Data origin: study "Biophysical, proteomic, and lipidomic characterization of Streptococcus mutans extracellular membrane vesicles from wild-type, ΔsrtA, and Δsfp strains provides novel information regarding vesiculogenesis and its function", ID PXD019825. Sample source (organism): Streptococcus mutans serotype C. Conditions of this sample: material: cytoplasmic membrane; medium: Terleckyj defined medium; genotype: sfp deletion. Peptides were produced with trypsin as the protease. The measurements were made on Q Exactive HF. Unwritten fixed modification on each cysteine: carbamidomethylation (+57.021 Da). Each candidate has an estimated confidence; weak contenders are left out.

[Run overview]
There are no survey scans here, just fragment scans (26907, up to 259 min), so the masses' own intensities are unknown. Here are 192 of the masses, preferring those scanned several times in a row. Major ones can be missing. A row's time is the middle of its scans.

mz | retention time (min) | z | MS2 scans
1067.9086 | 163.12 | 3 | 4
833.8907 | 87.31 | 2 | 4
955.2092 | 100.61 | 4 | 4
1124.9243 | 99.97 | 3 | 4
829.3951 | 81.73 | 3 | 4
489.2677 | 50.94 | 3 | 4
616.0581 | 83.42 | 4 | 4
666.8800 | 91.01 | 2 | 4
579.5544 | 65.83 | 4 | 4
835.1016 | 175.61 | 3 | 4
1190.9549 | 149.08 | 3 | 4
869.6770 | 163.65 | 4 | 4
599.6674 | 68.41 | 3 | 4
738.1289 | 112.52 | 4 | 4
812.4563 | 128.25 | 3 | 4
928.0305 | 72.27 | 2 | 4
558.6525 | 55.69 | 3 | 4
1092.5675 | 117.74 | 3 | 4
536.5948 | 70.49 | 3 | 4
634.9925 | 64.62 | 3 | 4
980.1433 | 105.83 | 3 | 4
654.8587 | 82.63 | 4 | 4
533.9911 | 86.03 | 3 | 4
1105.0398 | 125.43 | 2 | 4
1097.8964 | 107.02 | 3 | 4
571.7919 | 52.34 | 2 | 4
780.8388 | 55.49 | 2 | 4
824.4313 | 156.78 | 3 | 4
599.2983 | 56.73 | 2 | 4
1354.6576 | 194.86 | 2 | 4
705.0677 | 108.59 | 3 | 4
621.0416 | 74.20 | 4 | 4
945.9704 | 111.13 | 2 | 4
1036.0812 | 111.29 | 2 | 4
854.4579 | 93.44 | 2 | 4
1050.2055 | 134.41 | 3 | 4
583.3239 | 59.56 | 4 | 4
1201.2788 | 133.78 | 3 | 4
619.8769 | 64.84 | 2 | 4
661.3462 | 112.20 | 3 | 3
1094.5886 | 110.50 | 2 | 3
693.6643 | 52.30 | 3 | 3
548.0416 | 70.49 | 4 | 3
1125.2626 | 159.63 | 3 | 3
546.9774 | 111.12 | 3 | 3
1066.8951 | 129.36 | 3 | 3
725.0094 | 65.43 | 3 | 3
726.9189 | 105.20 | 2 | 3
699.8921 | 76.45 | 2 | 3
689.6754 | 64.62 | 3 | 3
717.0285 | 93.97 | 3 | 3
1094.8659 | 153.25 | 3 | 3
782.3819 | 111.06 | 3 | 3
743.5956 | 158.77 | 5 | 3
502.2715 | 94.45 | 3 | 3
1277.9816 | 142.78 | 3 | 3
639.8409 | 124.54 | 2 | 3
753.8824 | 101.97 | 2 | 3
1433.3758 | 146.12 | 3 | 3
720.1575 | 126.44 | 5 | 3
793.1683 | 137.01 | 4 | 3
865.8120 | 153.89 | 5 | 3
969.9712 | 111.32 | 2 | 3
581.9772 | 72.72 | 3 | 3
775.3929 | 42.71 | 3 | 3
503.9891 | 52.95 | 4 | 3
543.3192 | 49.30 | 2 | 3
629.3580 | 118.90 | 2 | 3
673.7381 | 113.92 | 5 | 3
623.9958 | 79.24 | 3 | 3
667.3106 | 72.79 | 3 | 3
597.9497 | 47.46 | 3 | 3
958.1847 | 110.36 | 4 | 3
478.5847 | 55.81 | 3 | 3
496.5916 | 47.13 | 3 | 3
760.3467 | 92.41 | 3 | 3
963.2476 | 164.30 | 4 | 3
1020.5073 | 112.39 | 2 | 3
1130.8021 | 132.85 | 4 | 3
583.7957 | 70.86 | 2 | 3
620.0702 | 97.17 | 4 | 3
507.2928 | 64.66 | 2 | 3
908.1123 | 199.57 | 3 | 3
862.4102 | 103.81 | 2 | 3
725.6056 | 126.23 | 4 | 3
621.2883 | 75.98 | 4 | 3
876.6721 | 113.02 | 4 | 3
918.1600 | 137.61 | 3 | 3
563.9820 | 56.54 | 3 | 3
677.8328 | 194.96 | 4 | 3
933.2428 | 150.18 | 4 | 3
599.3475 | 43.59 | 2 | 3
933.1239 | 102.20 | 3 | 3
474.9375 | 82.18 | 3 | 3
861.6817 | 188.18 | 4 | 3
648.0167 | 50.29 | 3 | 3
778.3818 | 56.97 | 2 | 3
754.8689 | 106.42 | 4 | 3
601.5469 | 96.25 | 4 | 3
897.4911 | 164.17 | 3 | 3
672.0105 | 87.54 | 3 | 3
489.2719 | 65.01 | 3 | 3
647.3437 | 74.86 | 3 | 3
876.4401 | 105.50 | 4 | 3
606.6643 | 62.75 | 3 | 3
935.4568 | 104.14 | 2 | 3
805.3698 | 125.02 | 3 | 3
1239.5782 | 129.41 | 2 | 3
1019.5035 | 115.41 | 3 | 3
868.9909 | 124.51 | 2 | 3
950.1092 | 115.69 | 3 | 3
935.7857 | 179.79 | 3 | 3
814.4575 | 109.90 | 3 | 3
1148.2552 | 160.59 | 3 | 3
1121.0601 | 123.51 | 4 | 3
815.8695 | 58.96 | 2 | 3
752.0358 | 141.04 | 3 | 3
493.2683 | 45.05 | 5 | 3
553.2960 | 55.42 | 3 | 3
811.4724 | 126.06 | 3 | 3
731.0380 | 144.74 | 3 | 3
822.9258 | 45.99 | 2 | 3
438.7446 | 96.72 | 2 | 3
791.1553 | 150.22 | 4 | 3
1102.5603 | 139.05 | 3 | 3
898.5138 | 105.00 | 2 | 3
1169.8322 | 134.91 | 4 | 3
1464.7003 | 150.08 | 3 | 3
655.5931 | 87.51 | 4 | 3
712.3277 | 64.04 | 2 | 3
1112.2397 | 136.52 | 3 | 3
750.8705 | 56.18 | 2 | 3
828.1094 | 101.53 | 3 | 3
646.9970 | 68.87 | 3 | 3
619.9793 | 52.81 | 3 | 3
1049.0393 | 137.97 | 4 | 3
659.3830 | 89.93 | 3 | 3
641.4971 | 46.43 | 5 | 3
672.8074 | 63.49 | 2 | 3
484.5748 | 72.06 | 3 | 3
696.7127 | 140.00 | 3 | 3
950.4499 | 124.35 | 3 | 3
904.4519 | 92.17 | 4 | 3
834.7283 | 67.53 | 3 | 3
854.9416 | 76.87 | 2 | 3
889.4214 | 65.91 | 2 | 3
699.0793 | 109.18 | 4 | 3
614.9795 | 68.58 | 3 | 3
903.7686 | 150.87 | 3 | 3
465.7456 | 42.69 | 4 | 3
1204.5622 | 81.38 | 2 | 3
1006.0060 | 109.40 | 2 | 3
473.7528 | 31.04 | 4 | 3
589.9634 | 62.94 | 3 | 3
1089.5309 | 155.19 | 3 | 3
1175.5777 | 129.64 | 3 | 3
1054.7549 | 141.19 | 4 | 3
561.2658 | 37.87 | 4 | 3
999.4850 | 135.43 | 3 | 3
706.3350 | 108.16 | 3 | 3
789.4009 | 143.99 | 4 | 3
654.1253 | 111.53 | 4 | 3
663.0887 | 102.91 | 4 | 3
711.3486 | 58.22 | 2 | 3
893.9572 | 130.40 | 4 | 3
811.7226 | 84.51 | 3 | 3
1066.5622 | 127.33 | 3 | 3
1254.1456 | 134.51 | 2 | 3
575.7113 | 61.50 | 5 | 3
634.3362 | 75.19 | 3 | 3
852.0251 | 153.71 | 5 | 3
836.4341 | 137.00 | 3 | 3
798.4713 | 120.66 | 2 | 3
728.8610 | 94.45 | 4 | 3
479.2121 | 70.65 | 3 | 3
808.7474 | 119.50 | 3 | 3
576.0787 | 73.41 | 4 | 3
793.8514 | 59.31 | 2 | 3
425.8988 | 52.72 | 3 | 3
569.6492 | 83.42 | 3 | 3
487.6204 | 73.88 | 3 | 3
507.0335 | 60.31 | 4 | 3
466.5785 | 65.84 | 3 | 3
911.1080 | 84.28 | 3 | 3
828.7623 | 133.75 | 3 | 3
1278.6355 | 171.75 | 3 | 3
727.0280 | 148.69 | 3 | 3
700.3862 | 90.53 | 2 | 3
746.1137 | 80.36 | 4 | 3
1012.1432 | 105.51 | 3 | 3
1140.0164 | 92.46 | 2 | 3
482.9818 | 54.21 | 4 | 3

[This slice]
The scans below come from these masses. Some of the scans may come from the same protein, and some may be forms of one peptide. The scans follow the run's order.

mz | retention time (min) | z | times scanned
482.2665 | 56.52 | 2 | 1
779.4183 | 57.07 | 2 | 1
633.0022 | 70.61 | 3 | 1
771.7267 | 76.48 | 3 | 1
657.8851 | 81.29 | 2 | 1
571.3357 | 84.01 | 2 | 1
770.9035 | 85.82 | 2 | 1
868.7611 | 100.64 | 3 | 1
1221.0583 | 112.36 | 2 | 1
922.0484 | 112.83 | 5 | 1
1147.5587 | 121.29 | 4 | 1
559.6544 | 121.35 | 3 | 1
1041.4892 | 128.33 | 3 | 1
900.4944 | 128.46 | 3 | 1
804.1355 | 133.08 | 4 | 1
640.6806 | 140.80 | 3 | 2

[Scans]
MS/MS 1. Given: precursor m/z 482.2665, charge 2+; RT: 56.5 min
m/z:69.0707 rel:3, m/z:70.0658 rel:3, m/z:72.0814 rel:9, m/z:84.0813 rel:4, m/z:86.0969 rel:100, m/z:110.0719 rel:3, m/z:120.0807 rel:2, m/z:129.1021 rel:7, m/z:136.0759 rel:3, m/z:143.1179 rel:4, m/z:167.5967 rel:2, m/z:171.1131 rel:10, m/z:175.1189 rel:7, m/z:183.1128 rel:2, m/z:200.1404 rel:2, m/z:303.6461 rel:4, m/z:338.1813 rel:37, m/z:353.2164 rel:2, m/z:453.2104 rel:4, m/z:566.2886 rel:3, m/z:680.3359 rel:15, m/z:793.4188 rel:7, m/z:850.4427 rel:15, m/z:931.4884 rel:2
Match: IGLNIDYR (99%)
From: Esterase family protein (IGS65_001445, A0AAX1K348)
Peak identities: imm. L/I 86.10; y2 338.18; y5 680.34; y7 850.44; b2 171.11; y1 175.12; y6 793.42; a2 143.12; y3 453.21; imm. Y 136.08; y4 566.29

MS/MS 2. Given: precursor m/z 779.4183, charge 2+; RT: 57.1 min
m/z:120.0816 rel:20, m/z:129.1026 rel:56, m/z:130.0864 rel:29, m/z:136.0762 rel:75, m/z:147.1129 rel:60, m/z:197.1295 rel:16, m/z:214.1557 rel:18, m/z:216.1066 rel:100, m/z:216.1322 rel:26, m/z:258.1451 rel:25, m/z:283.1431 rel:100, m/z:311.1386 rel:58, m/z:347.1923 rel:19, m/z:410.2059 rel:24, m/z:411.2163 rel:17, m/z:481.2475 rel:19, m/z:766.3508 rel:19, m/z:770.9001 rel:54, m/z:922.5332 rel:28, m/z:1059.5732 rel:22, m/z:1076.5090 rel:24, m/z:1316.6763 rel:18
Match: QLQEHFLTTLAEK (90%)
From: Esterase family protein (IGS65_001445, A0AAX1K348)
Peak identities: y1 147.11; y1-H2O 129.10; prec-NH3++ 770.90; y1-NH3 130.09; y8 922.53; y2-H2O 258.15; y9 1059.57; imm. F 120.08; y3 347.19; b6-NH3 766.35; b4-H2O 481.25; a2 214.16; y11 1316.68

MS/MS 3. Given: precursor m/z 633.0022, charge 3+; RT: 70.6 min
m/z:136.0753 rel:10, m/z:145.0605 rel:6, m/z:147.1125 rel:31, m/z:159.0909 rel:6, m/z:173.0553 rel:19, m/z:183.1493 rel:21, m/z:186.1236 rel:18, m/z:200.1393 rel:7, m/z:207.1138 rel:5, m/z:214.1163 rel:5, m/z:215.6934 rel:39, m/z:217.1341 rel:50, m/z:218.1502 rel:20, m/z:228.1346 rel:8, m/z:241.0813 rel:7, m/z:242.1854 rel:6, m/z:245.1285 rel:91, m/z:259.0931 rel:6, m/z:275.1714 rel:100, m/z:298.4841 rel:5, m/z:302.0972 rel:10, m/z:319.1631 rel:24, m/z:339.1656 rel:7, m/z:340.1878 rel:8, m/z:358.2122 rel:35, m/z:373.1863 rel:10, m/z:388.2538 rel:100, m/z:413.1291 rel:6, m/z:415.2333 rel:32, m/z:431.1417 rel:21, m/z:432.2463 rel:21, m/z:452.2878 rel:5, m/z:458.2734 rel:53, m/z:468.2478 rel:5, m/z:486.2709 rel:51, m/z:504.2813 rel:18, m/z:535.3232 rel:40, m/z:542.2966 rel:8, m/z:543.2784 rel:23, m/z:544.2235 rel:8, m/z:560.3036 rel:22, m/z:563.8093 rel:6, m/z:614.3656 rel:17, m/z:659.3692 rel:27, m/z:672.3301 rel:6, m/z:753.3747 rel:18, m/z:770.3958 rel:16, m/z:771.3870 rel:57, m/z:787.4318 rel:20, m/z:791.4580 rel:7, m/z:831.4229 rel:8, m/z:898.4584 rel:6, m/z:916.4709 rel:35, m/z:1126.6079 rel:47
Match: DGEEIKVPIEQVQIGDK (99%)
From: Copper-exporting P-type ATPase (copA, Q8DVP6)
Peak identities: b7 771.39; y10 1126.61; y8 916.47; y1 147.11; y6 659.37; y3 319.16; y5-NH3 543.28; y5 560.30; y4 432.25; b4 431.14; y7 787.43; b2 173.06; b7-H2O 753.37; y7-NH3 770.40; b3 302.10; y5-H2O 542.30; internal PIE 340.19; b5 544.22; y10++ 563.81; a2 145.06; y8-H2O 898.46; b4-H2O 413.13; internal PIEQ 468.25

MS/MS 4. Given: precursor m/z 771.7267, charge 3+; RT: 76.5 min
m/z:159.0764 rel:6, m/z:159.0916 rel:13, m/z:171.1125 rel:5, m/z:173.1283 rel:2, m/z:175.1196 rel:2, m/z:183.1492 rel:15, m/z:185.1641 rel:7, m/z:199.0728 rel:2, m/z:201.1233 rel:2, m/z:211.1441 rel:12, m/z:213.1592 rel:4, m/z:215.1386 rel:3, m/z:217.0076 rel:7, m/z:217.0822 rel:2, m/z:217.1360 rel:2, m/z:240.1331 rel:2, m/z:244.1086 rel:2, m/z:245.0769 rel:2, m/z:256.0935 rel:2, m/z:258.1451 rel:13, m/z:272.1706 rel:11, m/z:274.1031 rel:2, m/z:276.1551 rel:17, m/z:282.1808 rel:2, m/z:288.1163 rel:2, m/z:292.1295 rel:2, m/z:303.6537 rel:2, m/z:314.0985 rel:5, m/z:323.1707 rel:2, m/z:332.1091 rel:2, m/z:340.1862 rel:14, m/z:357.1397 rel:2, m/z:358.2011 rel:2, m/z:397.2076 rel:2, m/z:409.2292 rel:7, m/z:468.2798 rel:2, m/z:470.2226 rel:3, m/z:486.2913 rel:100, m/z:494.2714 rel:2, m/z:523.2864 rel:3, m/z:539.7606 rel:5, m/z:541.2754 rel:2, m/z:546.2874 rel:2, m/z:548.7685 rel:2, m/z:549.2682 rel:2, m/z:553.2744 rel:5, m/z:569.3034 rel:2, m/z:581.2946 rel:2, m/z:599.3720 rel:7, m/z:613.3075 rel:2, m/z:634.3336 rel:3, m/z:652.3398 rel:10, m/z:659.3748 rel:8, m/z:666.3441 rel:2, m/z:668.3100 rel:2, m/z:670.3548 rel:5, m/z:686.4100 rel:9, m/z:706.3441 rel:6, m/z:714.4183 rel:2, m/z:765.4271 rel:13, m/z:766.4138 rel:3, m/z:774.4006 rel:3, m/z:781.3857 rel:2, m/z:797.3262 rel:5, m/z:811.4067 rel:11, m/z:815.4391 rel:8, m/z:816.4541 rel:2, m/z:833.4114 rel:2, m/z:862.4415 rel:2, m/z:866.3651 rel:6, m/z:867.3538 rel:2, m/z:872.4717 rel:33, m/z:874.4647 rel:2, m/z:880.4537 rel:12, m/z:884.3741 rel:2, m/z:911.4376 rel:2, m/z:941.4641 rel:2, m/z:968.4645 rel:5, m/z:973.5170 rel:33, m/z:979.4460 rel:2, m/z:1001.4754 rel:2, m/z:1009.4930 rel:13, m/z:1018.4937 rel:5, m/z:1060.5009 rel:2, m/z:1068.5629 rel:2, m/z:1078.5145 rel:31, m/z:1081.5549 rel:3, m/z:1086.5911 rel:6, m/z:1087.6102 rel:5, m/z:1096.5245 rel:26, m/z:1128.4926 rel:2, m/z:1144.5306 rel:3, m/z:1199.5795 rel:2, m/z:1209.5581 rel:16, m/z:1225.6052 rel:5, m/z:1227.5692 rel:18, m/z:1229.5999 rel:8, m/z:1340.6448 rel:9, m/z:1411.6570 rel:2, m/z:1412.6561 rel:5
Match: VLSGHSAIDESMLTGESIPIEK (99%)
From: Copper-exporting P-type ATPase (copA, Q8DVP6)
Peak identities: y4 486.29; y9 973.52; y8 872.47; b11-H2O 1078.51; b11 1096.52; b12 1227.57; y2 276.16; b12-H2O 1209.56; internal IP-CO 183.15; internal PIE 340.19; b8 765.43; b10 1009.49; y2-H2O 258.15; b9 880.45; internal IP 211.14; b7 652.34; b13 1340.64; y6 686.41; y7 815.44; a2 185.16; y5 599.37; internal SA 159.08; y10 1086.59; internal DES-H2O 314.10; b11-H2O++ 539.76; b2 213.16; b7-H2O 634.33; internal LT 215.14; internal LS-CO 173.13; internal ES-H2O 199.07; internal GES 274.10; y4-H2O 468.28; internal GES-H2O 256.09; b9-H2O 862.44; b5 494.27; b6 581.29; internal DE 245.08; internal LS 201.12; b11++ iso1 549.27; internal DES 332.11; b11++ 548.77; internal ES 217.08; b3-H2O 282.18; internal TGE 288.12

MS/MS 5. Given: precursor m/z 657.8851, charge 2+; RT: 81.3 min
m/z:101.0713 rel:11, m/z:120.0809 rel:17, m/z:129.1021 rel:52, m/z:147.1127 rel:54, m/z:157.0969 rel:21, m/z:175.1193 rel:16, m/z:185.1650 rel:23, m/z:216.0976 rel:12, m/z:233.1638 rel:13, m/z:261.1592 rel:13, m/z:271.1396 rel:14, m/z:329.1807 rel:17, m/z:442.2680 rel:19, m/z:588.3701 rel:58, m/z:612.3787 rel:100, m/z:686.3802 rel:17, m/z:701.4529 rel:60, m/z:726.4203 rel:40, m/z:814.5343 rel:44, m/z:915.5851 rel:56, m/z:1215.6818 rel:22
Match: VGNETLLSQIIK (99%)
From: Copper-exporting P-type ATPase (copA, Q8DVP6)
Peak identities: y6 701.45; y5 588.37; y8 915.59; y1 147.11; a2 129.10; y7 814.53; y11 1215.68; b2 157.10; internal LLSQ 442.27; internal LSQ 329.18; b3 271.14; internal SQ 216.10; imm. Q 101.07

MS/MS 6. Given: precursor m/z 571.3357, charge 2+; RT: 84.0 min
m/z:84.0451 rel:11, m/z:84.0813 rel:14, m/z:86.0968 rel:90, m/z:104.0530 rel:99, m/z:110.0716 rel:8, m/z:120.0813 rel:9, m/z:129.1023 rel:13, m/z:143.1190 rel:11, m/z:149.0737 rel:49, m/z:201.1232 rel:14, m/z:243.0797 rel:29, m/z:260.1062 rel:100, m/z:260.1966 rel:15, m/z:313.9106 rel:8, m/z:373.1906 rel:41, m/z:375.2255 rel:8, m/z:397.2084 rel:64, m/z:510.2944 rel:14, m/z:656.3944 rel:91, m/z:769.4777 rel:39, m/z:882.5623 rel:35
Match: MQILPAIDIK (99%)
From: 1-(5-phosphoribosyl)-5-[(5-phosphoribosylamino)methylideneamino] imidazole-4-carboxamide isomerase (hisA, Q8DTR2)
Peak identities: b2 260.11; imm. M 104.05; y6 656.39; imm. L/I 86.10; internal PAID 397.21; b3 373.19; y7 769.48; y8 882.56; b2-NH3 243.08; y2 260.20; imm. K-NH3 84.08; internal PAIDI 510.29; y1-H2O 129.10; imm. Q-NH3 84.05; y3 375.23

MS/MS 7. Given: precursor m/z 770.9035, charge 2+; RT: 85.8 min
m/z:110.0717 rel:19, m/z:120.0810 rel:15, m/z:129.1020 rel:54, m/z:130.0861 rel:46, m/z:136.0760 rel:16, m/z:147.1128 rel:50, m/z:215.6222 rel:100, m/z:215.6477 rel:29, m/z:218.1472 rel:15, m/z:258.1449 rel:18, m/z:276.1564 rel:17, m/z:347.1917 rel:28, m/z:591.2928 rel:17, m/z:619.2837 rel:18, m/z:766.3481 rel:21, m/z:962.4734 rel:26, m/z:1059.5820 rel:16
Against scan 2, the neutral mass is about 17.03 Da lighter. The peaks in common include scan 2's y1, y3 and y9.
Match: [-17.0265]-QLQEHFLTTLAEK (99%)
From: Esterase family protein (IGS65_001445, A0AAX1K348)
Peak identities: y1-H2O 129.10; y1 147.11; y1-NH3 130.09; y3 347.19; b8-H2O 962.47; b6 766.35; imm. H 110.07; b5 619.28; y2-H2O 258.14; y2 276.16; y9 1059.58; imm. F 120.08

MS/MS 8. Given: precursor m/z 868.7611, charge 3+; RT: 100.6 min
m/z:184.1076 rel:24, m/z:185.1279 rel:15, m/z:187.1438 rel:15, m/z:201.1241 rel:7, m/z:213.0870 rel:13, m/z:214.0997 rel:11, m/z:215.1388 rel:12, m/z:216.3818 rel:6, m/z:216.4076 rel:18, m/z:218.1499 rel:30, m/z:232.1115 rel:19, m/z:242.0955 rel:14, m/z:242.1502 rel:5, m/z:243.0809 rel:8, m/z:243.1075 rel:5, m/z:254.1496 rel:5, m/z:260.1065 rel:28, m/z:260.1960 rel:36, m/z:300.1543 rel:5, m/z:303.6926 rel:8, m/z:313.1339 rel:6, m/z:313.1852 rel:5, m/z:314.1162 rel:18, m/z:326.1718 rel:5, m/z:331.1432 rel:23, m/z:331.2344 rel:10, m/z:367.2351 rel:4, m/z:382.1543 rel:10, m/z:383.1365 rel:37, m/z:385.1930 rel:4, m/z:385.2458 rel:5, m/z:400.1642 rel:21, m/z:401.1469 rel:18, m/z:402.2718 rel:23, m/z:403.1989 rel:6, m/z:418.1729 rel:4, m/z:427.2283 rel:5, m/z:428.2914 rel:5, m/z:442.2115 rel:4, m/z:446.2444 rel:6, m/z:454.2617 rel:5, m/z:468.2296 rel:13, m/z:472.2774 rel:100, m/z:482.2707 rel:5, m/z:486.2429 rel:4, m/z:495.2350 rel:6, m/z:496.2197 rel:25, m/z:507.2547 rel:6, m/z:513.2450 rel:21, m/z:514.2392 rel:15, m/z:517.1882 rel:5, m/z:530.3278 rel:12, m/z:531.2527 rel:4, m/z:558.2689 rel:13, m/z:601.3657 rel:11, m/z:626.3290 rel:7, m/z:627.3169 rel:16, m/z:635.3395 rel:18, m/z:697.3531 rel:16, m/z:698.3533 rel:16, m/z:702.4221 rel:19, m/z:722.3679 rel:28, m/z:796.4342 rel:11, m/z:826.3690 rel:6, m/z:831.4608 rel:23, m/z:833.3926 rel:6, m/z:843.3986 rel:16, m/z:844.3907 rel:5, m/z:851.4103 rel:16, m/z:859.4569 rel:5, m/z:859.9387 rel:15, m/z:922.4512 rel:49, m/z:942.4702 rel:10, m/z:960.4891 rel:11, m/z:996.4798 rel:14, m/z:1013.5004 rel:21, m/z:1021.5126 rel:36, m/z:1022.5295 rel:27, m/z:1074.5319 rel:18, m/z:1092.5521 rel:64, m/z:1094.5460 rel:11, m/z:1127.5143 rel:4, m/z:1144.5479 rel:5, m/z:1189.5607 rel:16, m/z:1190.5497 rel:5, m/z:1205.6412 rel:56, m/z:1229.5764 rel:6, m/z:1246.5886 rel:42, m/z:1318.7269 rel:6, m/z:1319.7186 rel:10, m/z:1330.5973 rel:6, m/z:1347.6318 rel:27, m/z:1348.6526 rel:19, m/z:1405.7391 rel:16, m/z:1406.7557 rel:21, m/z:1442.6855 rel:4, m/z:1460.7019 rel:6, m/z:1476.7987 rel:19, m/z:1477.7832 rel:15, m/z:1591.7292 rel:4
Match: ALQNMGVEVAMLTGDNEETAQAIAK (99%)
From: Copper-exporting P-type ATPase (copA, Q8DVP6)
Peak identities: y12 1246.59; y2 218.15; y13 1347.63; y8 831.46; y4 402.27; b10 1013.50; y7 702.42; y10 1074.53; b8 843.40; y11 1189.56; b2 185.13; b10-NH3 996.48; b5 558.27; y5 530.33; y6 601.37; y9 960.49; y3 331.23; b9 942.47; y2-NH3 201.12; y13-NH3 1330.60; y12-NH3 1229.58; b8-NH3 826.37; internal MLTG 403.20; y14 1460.70; b3 313.19; b11 1144.55; b4 427.23; internal EVA 300.15; y4-NH3 385.25; y14-H2O 1442.69; b11-NH3 1127.51
Probable second peptide in the scan: QMASILAVAESYPDLK (2+, m/z 868.45): b2 260.11; y2 260.20; b3 331.14; b4 418.17; y4 472.28; y5 635.34; y6 722.37; y7 851.41; y8 922.45; y9 1021.51; y10 1092.55; y11 1205.64; y12 1318.73; y14 1476.80

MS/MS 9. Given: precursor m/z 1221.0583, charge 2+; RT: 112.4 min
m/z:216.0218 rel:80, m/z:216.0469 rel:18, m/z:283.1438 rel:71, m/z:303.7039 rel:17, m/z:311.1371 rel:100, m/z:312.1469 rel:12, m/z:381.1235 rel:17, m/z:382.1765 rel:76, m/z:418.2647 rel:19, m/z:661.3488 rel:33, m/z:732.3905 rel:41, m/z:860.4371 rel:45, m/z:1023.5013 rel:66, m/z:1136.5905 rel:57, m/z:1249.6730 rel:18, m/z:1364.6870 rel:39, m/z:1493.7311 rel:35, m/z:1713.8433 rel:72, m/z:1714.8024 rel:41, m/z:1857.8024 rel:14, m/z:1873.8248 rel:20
Match: FYAWCGYEDILYQANETAVK (99%)
From: Esterase family protein (IGS65_001445, A0AAX1K348)
Peak identities: b2 311.14; b3 382.18; y15 1713.84; a2 283.14; y9 1023.50; y10 1136.59; y8 860.44; y7 732.39; y12 1364.69; y13 1493.73; y6 661.35; y4 418.26; y11 1249.67; internal CGY 381.12

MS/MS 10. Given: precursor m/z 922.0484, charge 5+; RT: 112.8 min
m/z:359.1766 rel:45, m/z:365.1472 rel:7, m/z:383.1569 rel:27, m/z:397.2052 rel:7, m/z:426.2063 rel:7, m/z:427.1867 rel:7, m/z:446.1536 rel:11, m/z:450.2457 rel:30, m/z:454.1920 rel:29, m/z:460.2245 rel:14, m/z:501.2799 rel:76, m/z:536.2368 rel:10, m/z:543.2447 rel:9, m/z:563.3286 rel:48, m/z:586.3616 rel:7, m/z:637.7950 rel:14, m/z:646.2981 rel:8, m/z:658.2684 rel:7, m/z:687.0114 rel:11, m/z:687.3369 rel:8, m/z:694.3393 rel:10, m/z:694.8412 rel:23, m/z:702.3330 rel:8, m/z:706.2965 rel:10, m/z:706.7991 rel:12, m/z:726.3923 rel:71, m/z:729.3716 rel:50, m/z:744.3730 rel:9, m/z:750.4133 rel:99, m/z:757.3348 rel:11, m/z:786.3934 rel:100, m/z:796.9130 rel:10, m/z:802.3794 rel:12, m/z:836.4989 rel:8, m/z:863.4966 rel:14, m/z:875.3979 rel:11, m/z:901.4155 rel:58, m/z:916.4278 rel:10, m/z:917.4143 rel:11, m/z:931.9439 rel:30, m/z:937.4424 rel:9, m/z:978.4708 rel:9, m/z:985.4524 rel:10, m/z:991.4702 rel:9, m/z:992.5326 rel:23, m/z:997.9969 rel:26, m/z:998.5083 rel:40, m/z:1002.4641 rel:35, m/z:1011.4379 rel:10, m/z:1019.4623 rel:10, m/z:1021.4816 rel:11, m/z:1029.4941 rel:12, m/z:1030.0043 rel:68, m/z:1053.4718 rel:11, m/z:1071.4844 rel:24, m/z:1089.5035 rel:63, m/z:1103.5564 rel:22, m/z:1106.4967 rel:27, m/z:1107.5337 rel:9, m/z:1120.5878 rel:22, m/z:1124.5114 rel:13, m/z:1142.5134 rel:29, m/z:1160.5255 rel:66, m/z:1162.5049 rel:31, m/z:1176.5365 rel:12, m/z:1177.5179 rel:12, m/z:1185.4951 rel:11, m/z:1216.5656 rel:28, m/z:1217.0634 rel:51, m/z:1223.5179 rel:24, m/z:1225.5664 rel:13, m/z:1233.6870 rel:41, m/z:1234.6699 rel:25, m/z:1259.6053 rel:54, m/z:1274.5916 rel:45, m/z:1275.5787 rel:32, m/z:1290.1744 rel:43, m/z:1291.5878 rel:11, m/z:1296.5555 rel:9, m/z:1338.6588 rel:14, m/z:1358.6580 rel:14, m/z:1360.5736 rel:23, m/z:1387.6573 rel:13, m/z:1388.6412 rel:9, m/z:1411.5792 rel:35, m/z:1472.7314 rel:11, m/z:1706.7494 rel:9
Match: HVNVIYPDASEIKEDYINDTDIPVLYLLHGM[+15.9949]GGNENSWQK at M+3 (80%) or HVNVIYPDASEIKEDYIN[+0.9840]DTDIPVLYLLHGM[+15.9949]GGNENSWQK at M+2 (10%)
From: Esterase family protein (IGS65_001445, A0AAX1K348)
Peak identities, assuming the first: b6 726.39; y18++ 1030.00; b21++ iso1 1217.06; b5 563.33; b4 450.25; y16++ 931.94; y12+++ 454.19; b21++ 1216.57; y11 1223.52; y12 1360.57; b12 1338.66; b11 1225.57; y15++ 875.40; y18+++ 687.01; internal NDTD 446.15; y18-NH3++ 1021.48; y9 1019.46; internal KEDY 536.24; b16++ 937.44; internal PVLYL 586.36

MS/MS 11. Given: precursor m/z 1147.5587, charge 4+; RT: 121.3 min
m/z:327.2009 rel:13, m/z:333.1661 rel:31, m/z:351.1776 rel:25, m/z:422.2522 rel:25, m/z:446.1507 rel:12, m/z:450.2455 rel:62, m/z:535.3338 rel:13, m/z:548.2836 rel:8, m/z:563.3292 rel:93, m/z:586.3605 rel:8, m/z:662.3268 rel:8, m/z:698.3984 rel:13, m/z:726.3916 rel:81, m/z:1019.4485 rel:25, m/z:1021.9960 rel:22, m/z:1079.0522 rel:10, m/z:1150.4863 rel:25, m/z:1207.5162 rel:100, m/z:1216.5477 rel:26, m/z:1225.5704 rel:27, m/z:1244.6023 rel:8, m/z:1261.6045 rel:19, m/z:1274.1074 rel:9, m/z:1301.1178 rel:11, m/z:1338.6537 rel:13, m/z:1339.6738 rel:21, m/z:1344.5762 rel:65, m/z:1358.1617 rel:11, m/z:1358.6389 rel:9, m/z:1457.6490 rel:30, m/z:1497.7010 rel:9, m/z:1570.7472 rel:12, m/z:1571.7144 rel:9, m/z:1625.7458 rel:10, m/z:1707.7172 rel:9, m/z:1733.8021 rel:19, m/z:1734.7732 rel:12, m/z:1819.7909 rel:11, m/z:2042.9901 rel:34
Match: HVNVIYPDASEIKEDYINDTDIPVLYLLHGMGGNENSWQK (90%)
From: Esterase family protein (IGS65_001445, A0AAX1K348)
Peak identities: y11 1207.52; b5 563.33; b6 726.39; y12 1344.58; b4 450.25; y18 2042.99; b3-H2O 333.17; y13 1457.65; b11 1225.57; b21++ 1216.55; y10 1150.49; a4 422.25; y9 1019.45; b3 351.18; y18++ 1022.00; y15 1733.80; a6 698.40; a5 535.33; b12 1338.65; internal NVI 327.20; y14 1570.75; internal NDTD 446.15; y23++ 1301.12; internal PVLYL 586.36; y4 548.28; y5 662.33

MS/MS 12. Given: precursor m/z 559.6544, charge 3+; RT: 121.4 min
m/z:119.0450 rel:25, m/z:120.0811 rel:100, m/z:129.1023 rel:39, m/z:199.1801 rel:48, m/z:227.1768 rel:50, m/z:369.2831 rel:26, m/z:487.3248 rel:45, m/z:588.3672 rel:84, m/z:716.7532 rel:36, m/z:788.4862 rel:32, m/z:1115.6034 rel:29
Match: LLAVEDFTSLTGLGLK (90%)
From: Copper-exporting P-type ATPase (copA, Q8DVP6)
Peak identities: imm. F 120.08; y6 588.37; b2 227.18; a2 199.18; y5 487.32; y1-H2O 129.10; y8 788.49

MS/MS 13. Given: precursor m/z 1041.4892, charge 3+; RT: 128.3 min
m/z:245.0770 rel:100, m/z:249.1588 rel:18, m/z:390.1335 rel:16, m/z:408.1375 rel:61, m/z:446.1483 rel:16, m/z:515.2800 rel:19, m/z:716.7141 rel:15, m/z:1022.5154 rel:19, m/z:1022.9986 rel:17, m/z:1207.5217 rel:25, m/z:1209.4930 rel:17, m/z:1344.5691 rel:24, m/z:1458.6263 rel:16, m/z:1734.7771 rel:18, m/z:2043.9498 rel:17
Match: EDYINDTDIPVLYLLHGMGGNENSWQK at M+1 (50%) or EDYIN[+0.9840]DTDIPVLYLLHGMGGNENSWQK (5%)
From: Esterase family protein (IGS65_001445, A0AAX1K348), if the peptide is right
Peak identities, assuming the first: b2 245.08; b3 408.14; y11 1207.52; y12 1344.57; internal NDTD 446.15; b3-H2O 390.13

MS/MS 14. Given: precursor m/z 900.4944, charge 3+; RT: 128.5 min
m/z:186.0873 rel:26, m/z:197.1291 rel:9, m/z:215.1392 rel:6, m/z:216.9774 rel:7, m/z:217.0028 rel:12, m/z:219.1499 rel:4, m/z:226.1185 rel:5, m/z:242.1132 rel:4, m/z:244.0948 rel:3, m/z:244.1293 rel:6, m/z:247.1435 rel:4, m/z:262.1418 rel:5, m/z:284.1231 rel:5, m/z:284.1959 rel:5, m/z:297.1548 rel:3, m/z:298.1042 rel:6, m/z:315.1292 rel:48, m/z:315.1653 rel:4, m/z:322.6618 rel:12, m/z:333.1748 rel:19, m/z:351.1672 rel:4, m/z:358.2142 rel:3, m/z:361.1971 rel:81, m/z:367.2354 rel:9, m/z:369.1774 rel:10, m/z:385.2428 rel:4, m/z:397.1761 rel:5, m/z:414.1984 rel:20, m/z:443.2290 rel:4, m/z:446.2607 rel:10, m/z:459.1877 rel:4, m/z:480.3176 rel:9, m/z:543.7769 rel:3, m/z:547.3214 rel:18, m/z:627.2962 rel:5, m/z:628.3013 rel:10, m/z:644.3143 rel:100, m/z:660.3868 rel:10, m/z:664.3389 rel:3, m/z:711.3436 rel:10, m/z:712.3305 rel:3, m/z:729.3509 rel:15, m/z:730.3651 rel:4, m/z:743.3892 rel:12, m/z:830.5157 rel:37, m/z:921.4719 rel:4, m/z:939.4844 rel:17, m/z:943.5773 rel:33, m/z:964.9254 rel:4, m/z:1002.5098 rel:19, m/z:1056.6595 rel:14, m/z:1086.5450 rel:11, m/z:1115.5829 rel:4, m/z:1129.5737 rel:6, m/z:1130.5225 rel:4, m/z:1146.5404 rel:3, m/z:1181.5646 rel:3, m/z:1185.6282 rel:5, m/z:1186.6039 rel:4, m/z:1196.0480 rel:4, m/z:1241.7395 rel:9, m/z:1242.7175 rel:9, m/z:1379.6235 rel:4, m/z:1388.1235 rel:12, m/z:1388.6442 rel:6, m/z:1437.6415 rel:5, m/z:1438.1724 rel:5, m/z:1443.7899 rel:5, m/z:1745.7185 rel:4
Match: AATAQGQTPIFVASDGQLLGLITIADK (99%)
From: Copper-exporting P-type ATPase (copA, Q8DVP6)
Peak identities: y9 943.58; internal DGQL 414.20; y3 333.17; b10 939.48; b8 729.35; y10 1056.66; b11 1086.55; y6 660.39; y4 446.26; b8-H2O 711.34; b7 628.30; y12 1241.74; b3 244.13; b3-H2O 226.12; y2 262.14; b12 1185.63; y14 1443.79; internal LLG 284.20; b5 443.23; b4 315.17; b10-H2O 921.47; internal GLIT 385.24; b8-NH3 712.33; b4-H2O 297.15

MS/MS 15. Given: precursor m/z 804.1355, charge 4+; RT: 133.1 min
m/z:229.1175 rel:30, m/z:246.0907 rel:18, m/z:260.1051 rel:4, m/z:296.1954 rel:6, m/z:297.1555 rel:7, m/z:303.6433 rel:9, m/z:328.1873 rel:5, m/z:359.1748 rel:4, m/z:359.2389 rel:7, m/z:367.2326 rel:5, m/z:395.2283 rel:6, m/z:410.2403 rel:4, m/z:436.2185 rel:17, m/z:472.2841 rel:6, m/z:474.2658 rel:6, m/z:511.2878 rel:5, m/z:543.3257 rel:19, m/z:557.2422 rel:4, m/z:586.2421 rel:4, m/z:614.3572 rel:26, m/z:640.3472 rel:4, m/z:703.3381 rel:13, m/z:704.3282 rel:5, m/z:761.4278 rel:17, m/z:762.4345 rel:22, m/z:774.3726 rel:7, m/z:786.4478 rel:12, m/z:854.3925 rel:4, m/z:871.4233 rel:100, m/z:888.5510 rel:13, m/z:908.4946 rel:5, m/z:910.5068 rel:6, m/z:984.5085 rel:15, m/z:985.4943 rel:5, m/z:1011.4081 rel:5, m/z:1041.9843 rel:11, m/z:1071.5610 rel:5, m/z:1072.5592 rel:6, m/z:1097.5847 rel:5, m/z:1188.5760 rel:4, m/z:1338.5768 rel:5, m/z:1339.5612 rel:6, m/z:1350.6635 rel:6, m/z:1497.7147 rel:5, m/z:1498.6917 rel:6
Match: no reliable match
Several fragments fit a peptide of similar m/z: DLVFGNEHFYDYFFAASPIR (3+, m/z 803.38): b2 229.12; b3 328.19; y4 472.28; y5 543.33; y7 761.43; y8 908.49; y9 1071.56

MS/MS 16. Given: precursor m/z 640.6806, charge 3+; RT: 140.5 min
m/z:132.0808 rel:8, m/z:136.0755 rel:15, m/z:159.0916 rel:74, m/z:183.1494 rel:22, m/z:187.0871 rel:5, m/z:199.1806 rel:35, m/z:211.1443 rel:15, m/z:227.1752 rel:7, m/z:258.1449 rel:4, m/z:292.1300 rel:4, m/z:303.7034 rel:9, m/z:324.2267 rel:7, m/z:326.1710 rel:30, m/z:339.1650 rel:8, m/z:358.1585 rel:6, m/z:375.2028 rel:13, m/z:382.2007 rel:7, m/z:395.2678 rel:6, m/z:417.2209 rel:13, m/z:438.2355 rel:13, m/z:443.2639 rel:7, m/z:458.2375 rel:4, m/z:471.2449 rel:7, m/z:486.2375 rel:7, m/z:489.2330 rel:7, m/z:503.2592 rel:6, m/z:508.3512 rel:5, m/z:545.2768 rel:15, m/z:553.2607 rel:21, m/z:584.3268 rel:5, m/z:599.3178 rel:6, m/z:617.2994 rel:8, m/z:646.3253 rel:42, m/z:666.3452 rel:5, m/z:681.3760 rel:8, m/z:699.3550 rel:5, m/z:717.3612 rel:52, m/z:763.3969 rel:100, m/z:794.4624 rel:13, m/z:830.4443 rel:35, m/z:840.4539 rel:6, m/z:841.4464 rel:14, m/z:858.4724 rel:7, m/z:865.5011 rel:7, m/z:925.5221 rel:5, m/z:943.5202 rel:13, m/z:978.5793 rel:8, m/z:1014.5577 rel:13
Match: QLNFLLEWLPIDYQK (90%)
From: Esterase family protein (IGS65_001445, A0AAX1K348)
Peak identities: y6 763.40; imm. W 159.09; internal PID 326.17; y4 553.26; imm. Y 136.08; b7-NH3 841.45; y3 438.24; internal LNF 375.20; b3-NH3 339.17; internal PIDY 489.23; internal LPI 324.23; b4-NH3 486.24; b7 858.47; y6++ 382.20; b5-NH3 599.32; b7-H2O 840.45; b4 503.26; y5 666.35; y2-NH3 258.14
Probable second peptide in the scan: LIDELPIIALLATQANGR (3+, m/z 641.04): b2 227.18; y4 417.22; b4 471.24; y5 545.28; b5 584.33; y6 646.33; b6 681.38; y7 717.36; b7 794.46; y8 830.44; b9 978.58

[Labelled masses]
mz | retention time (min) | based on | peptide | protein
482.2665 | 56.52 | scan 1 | IGLNIDYR | Esterase family protein (A0AAX1K348)
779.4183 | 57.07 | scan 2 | QLQEHFLTTLAEK | Esterase family protein (A0AAX1K348)
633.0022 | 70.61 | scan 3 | DGEEIKVPIEQVQIGDK | copA
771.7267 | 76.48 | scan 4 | VLSGHSAIDESMLTGESIPIEK | copA
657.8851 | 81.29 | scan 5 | VGNETLLSQIIK | copA
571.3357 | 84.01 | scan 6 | MQILPAIDIK | hisA
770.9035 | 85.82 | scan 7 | [-17.0265]-QLQEHFLTTLAEK | Esterase family protein (A0AAX1K348)
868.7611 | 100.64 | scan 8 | ALQNMGVEVAMLTGDNEETAQAIAK | copA
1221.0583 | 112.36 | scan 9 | FYAWCGYEDILYQANETAVK | Esterase family protein (A0AAX1K348)
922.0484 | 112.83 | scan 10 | HVNVIYPDASEIKEDYINDTDIPVLYLLHGM[+15.9949]GGNENSWQK at M+3 (uncertain) | Esterase family protein (A0AAX1K348)
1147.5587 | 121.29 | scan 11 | HVNVIYPDASEIKEDYINDTDIPVLYLLHGMGGNENSWQK | Esterase family protein (A0AAX1K348)
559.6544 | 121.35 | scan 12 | LLAVEDFTSLTGLGLK | copA
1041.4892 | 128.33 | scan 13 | EDYINDTDIPVLYLLHGMGGNENSWQK at M+1 (uncertain) | Esterase family protein (A0AAX1K348), if the peptide is right
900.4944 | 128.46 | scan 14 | AATAQGQTPIFVASDGQLLGLITIADK | copA
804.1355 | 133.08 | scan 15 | unlabelled | -
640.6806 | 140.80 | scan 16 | QLNFLLEWLPIDYQK | Esterase family protein (A0AAX1K348)

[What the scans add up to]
- Scans 1, 2, 7, 9, 10, 11 and 16: 5 peptides of Esterase family protein (IGS65_001445, A0AAX1K348). These scans cover residues 18-57, 180-192, 199-218, 223-230 and 244-258 of its 263 residues. Scan 13 may belong here too.
- Scans 3, 4, 5, 8, 12 and 14: 6 peptides of Copper-exporting P-type ATPase (copA, Q8DVP6). These scans cover residues 241-257, 272-293, 317-328, 487-502, 534-560 and 571-595 of its 742 residues.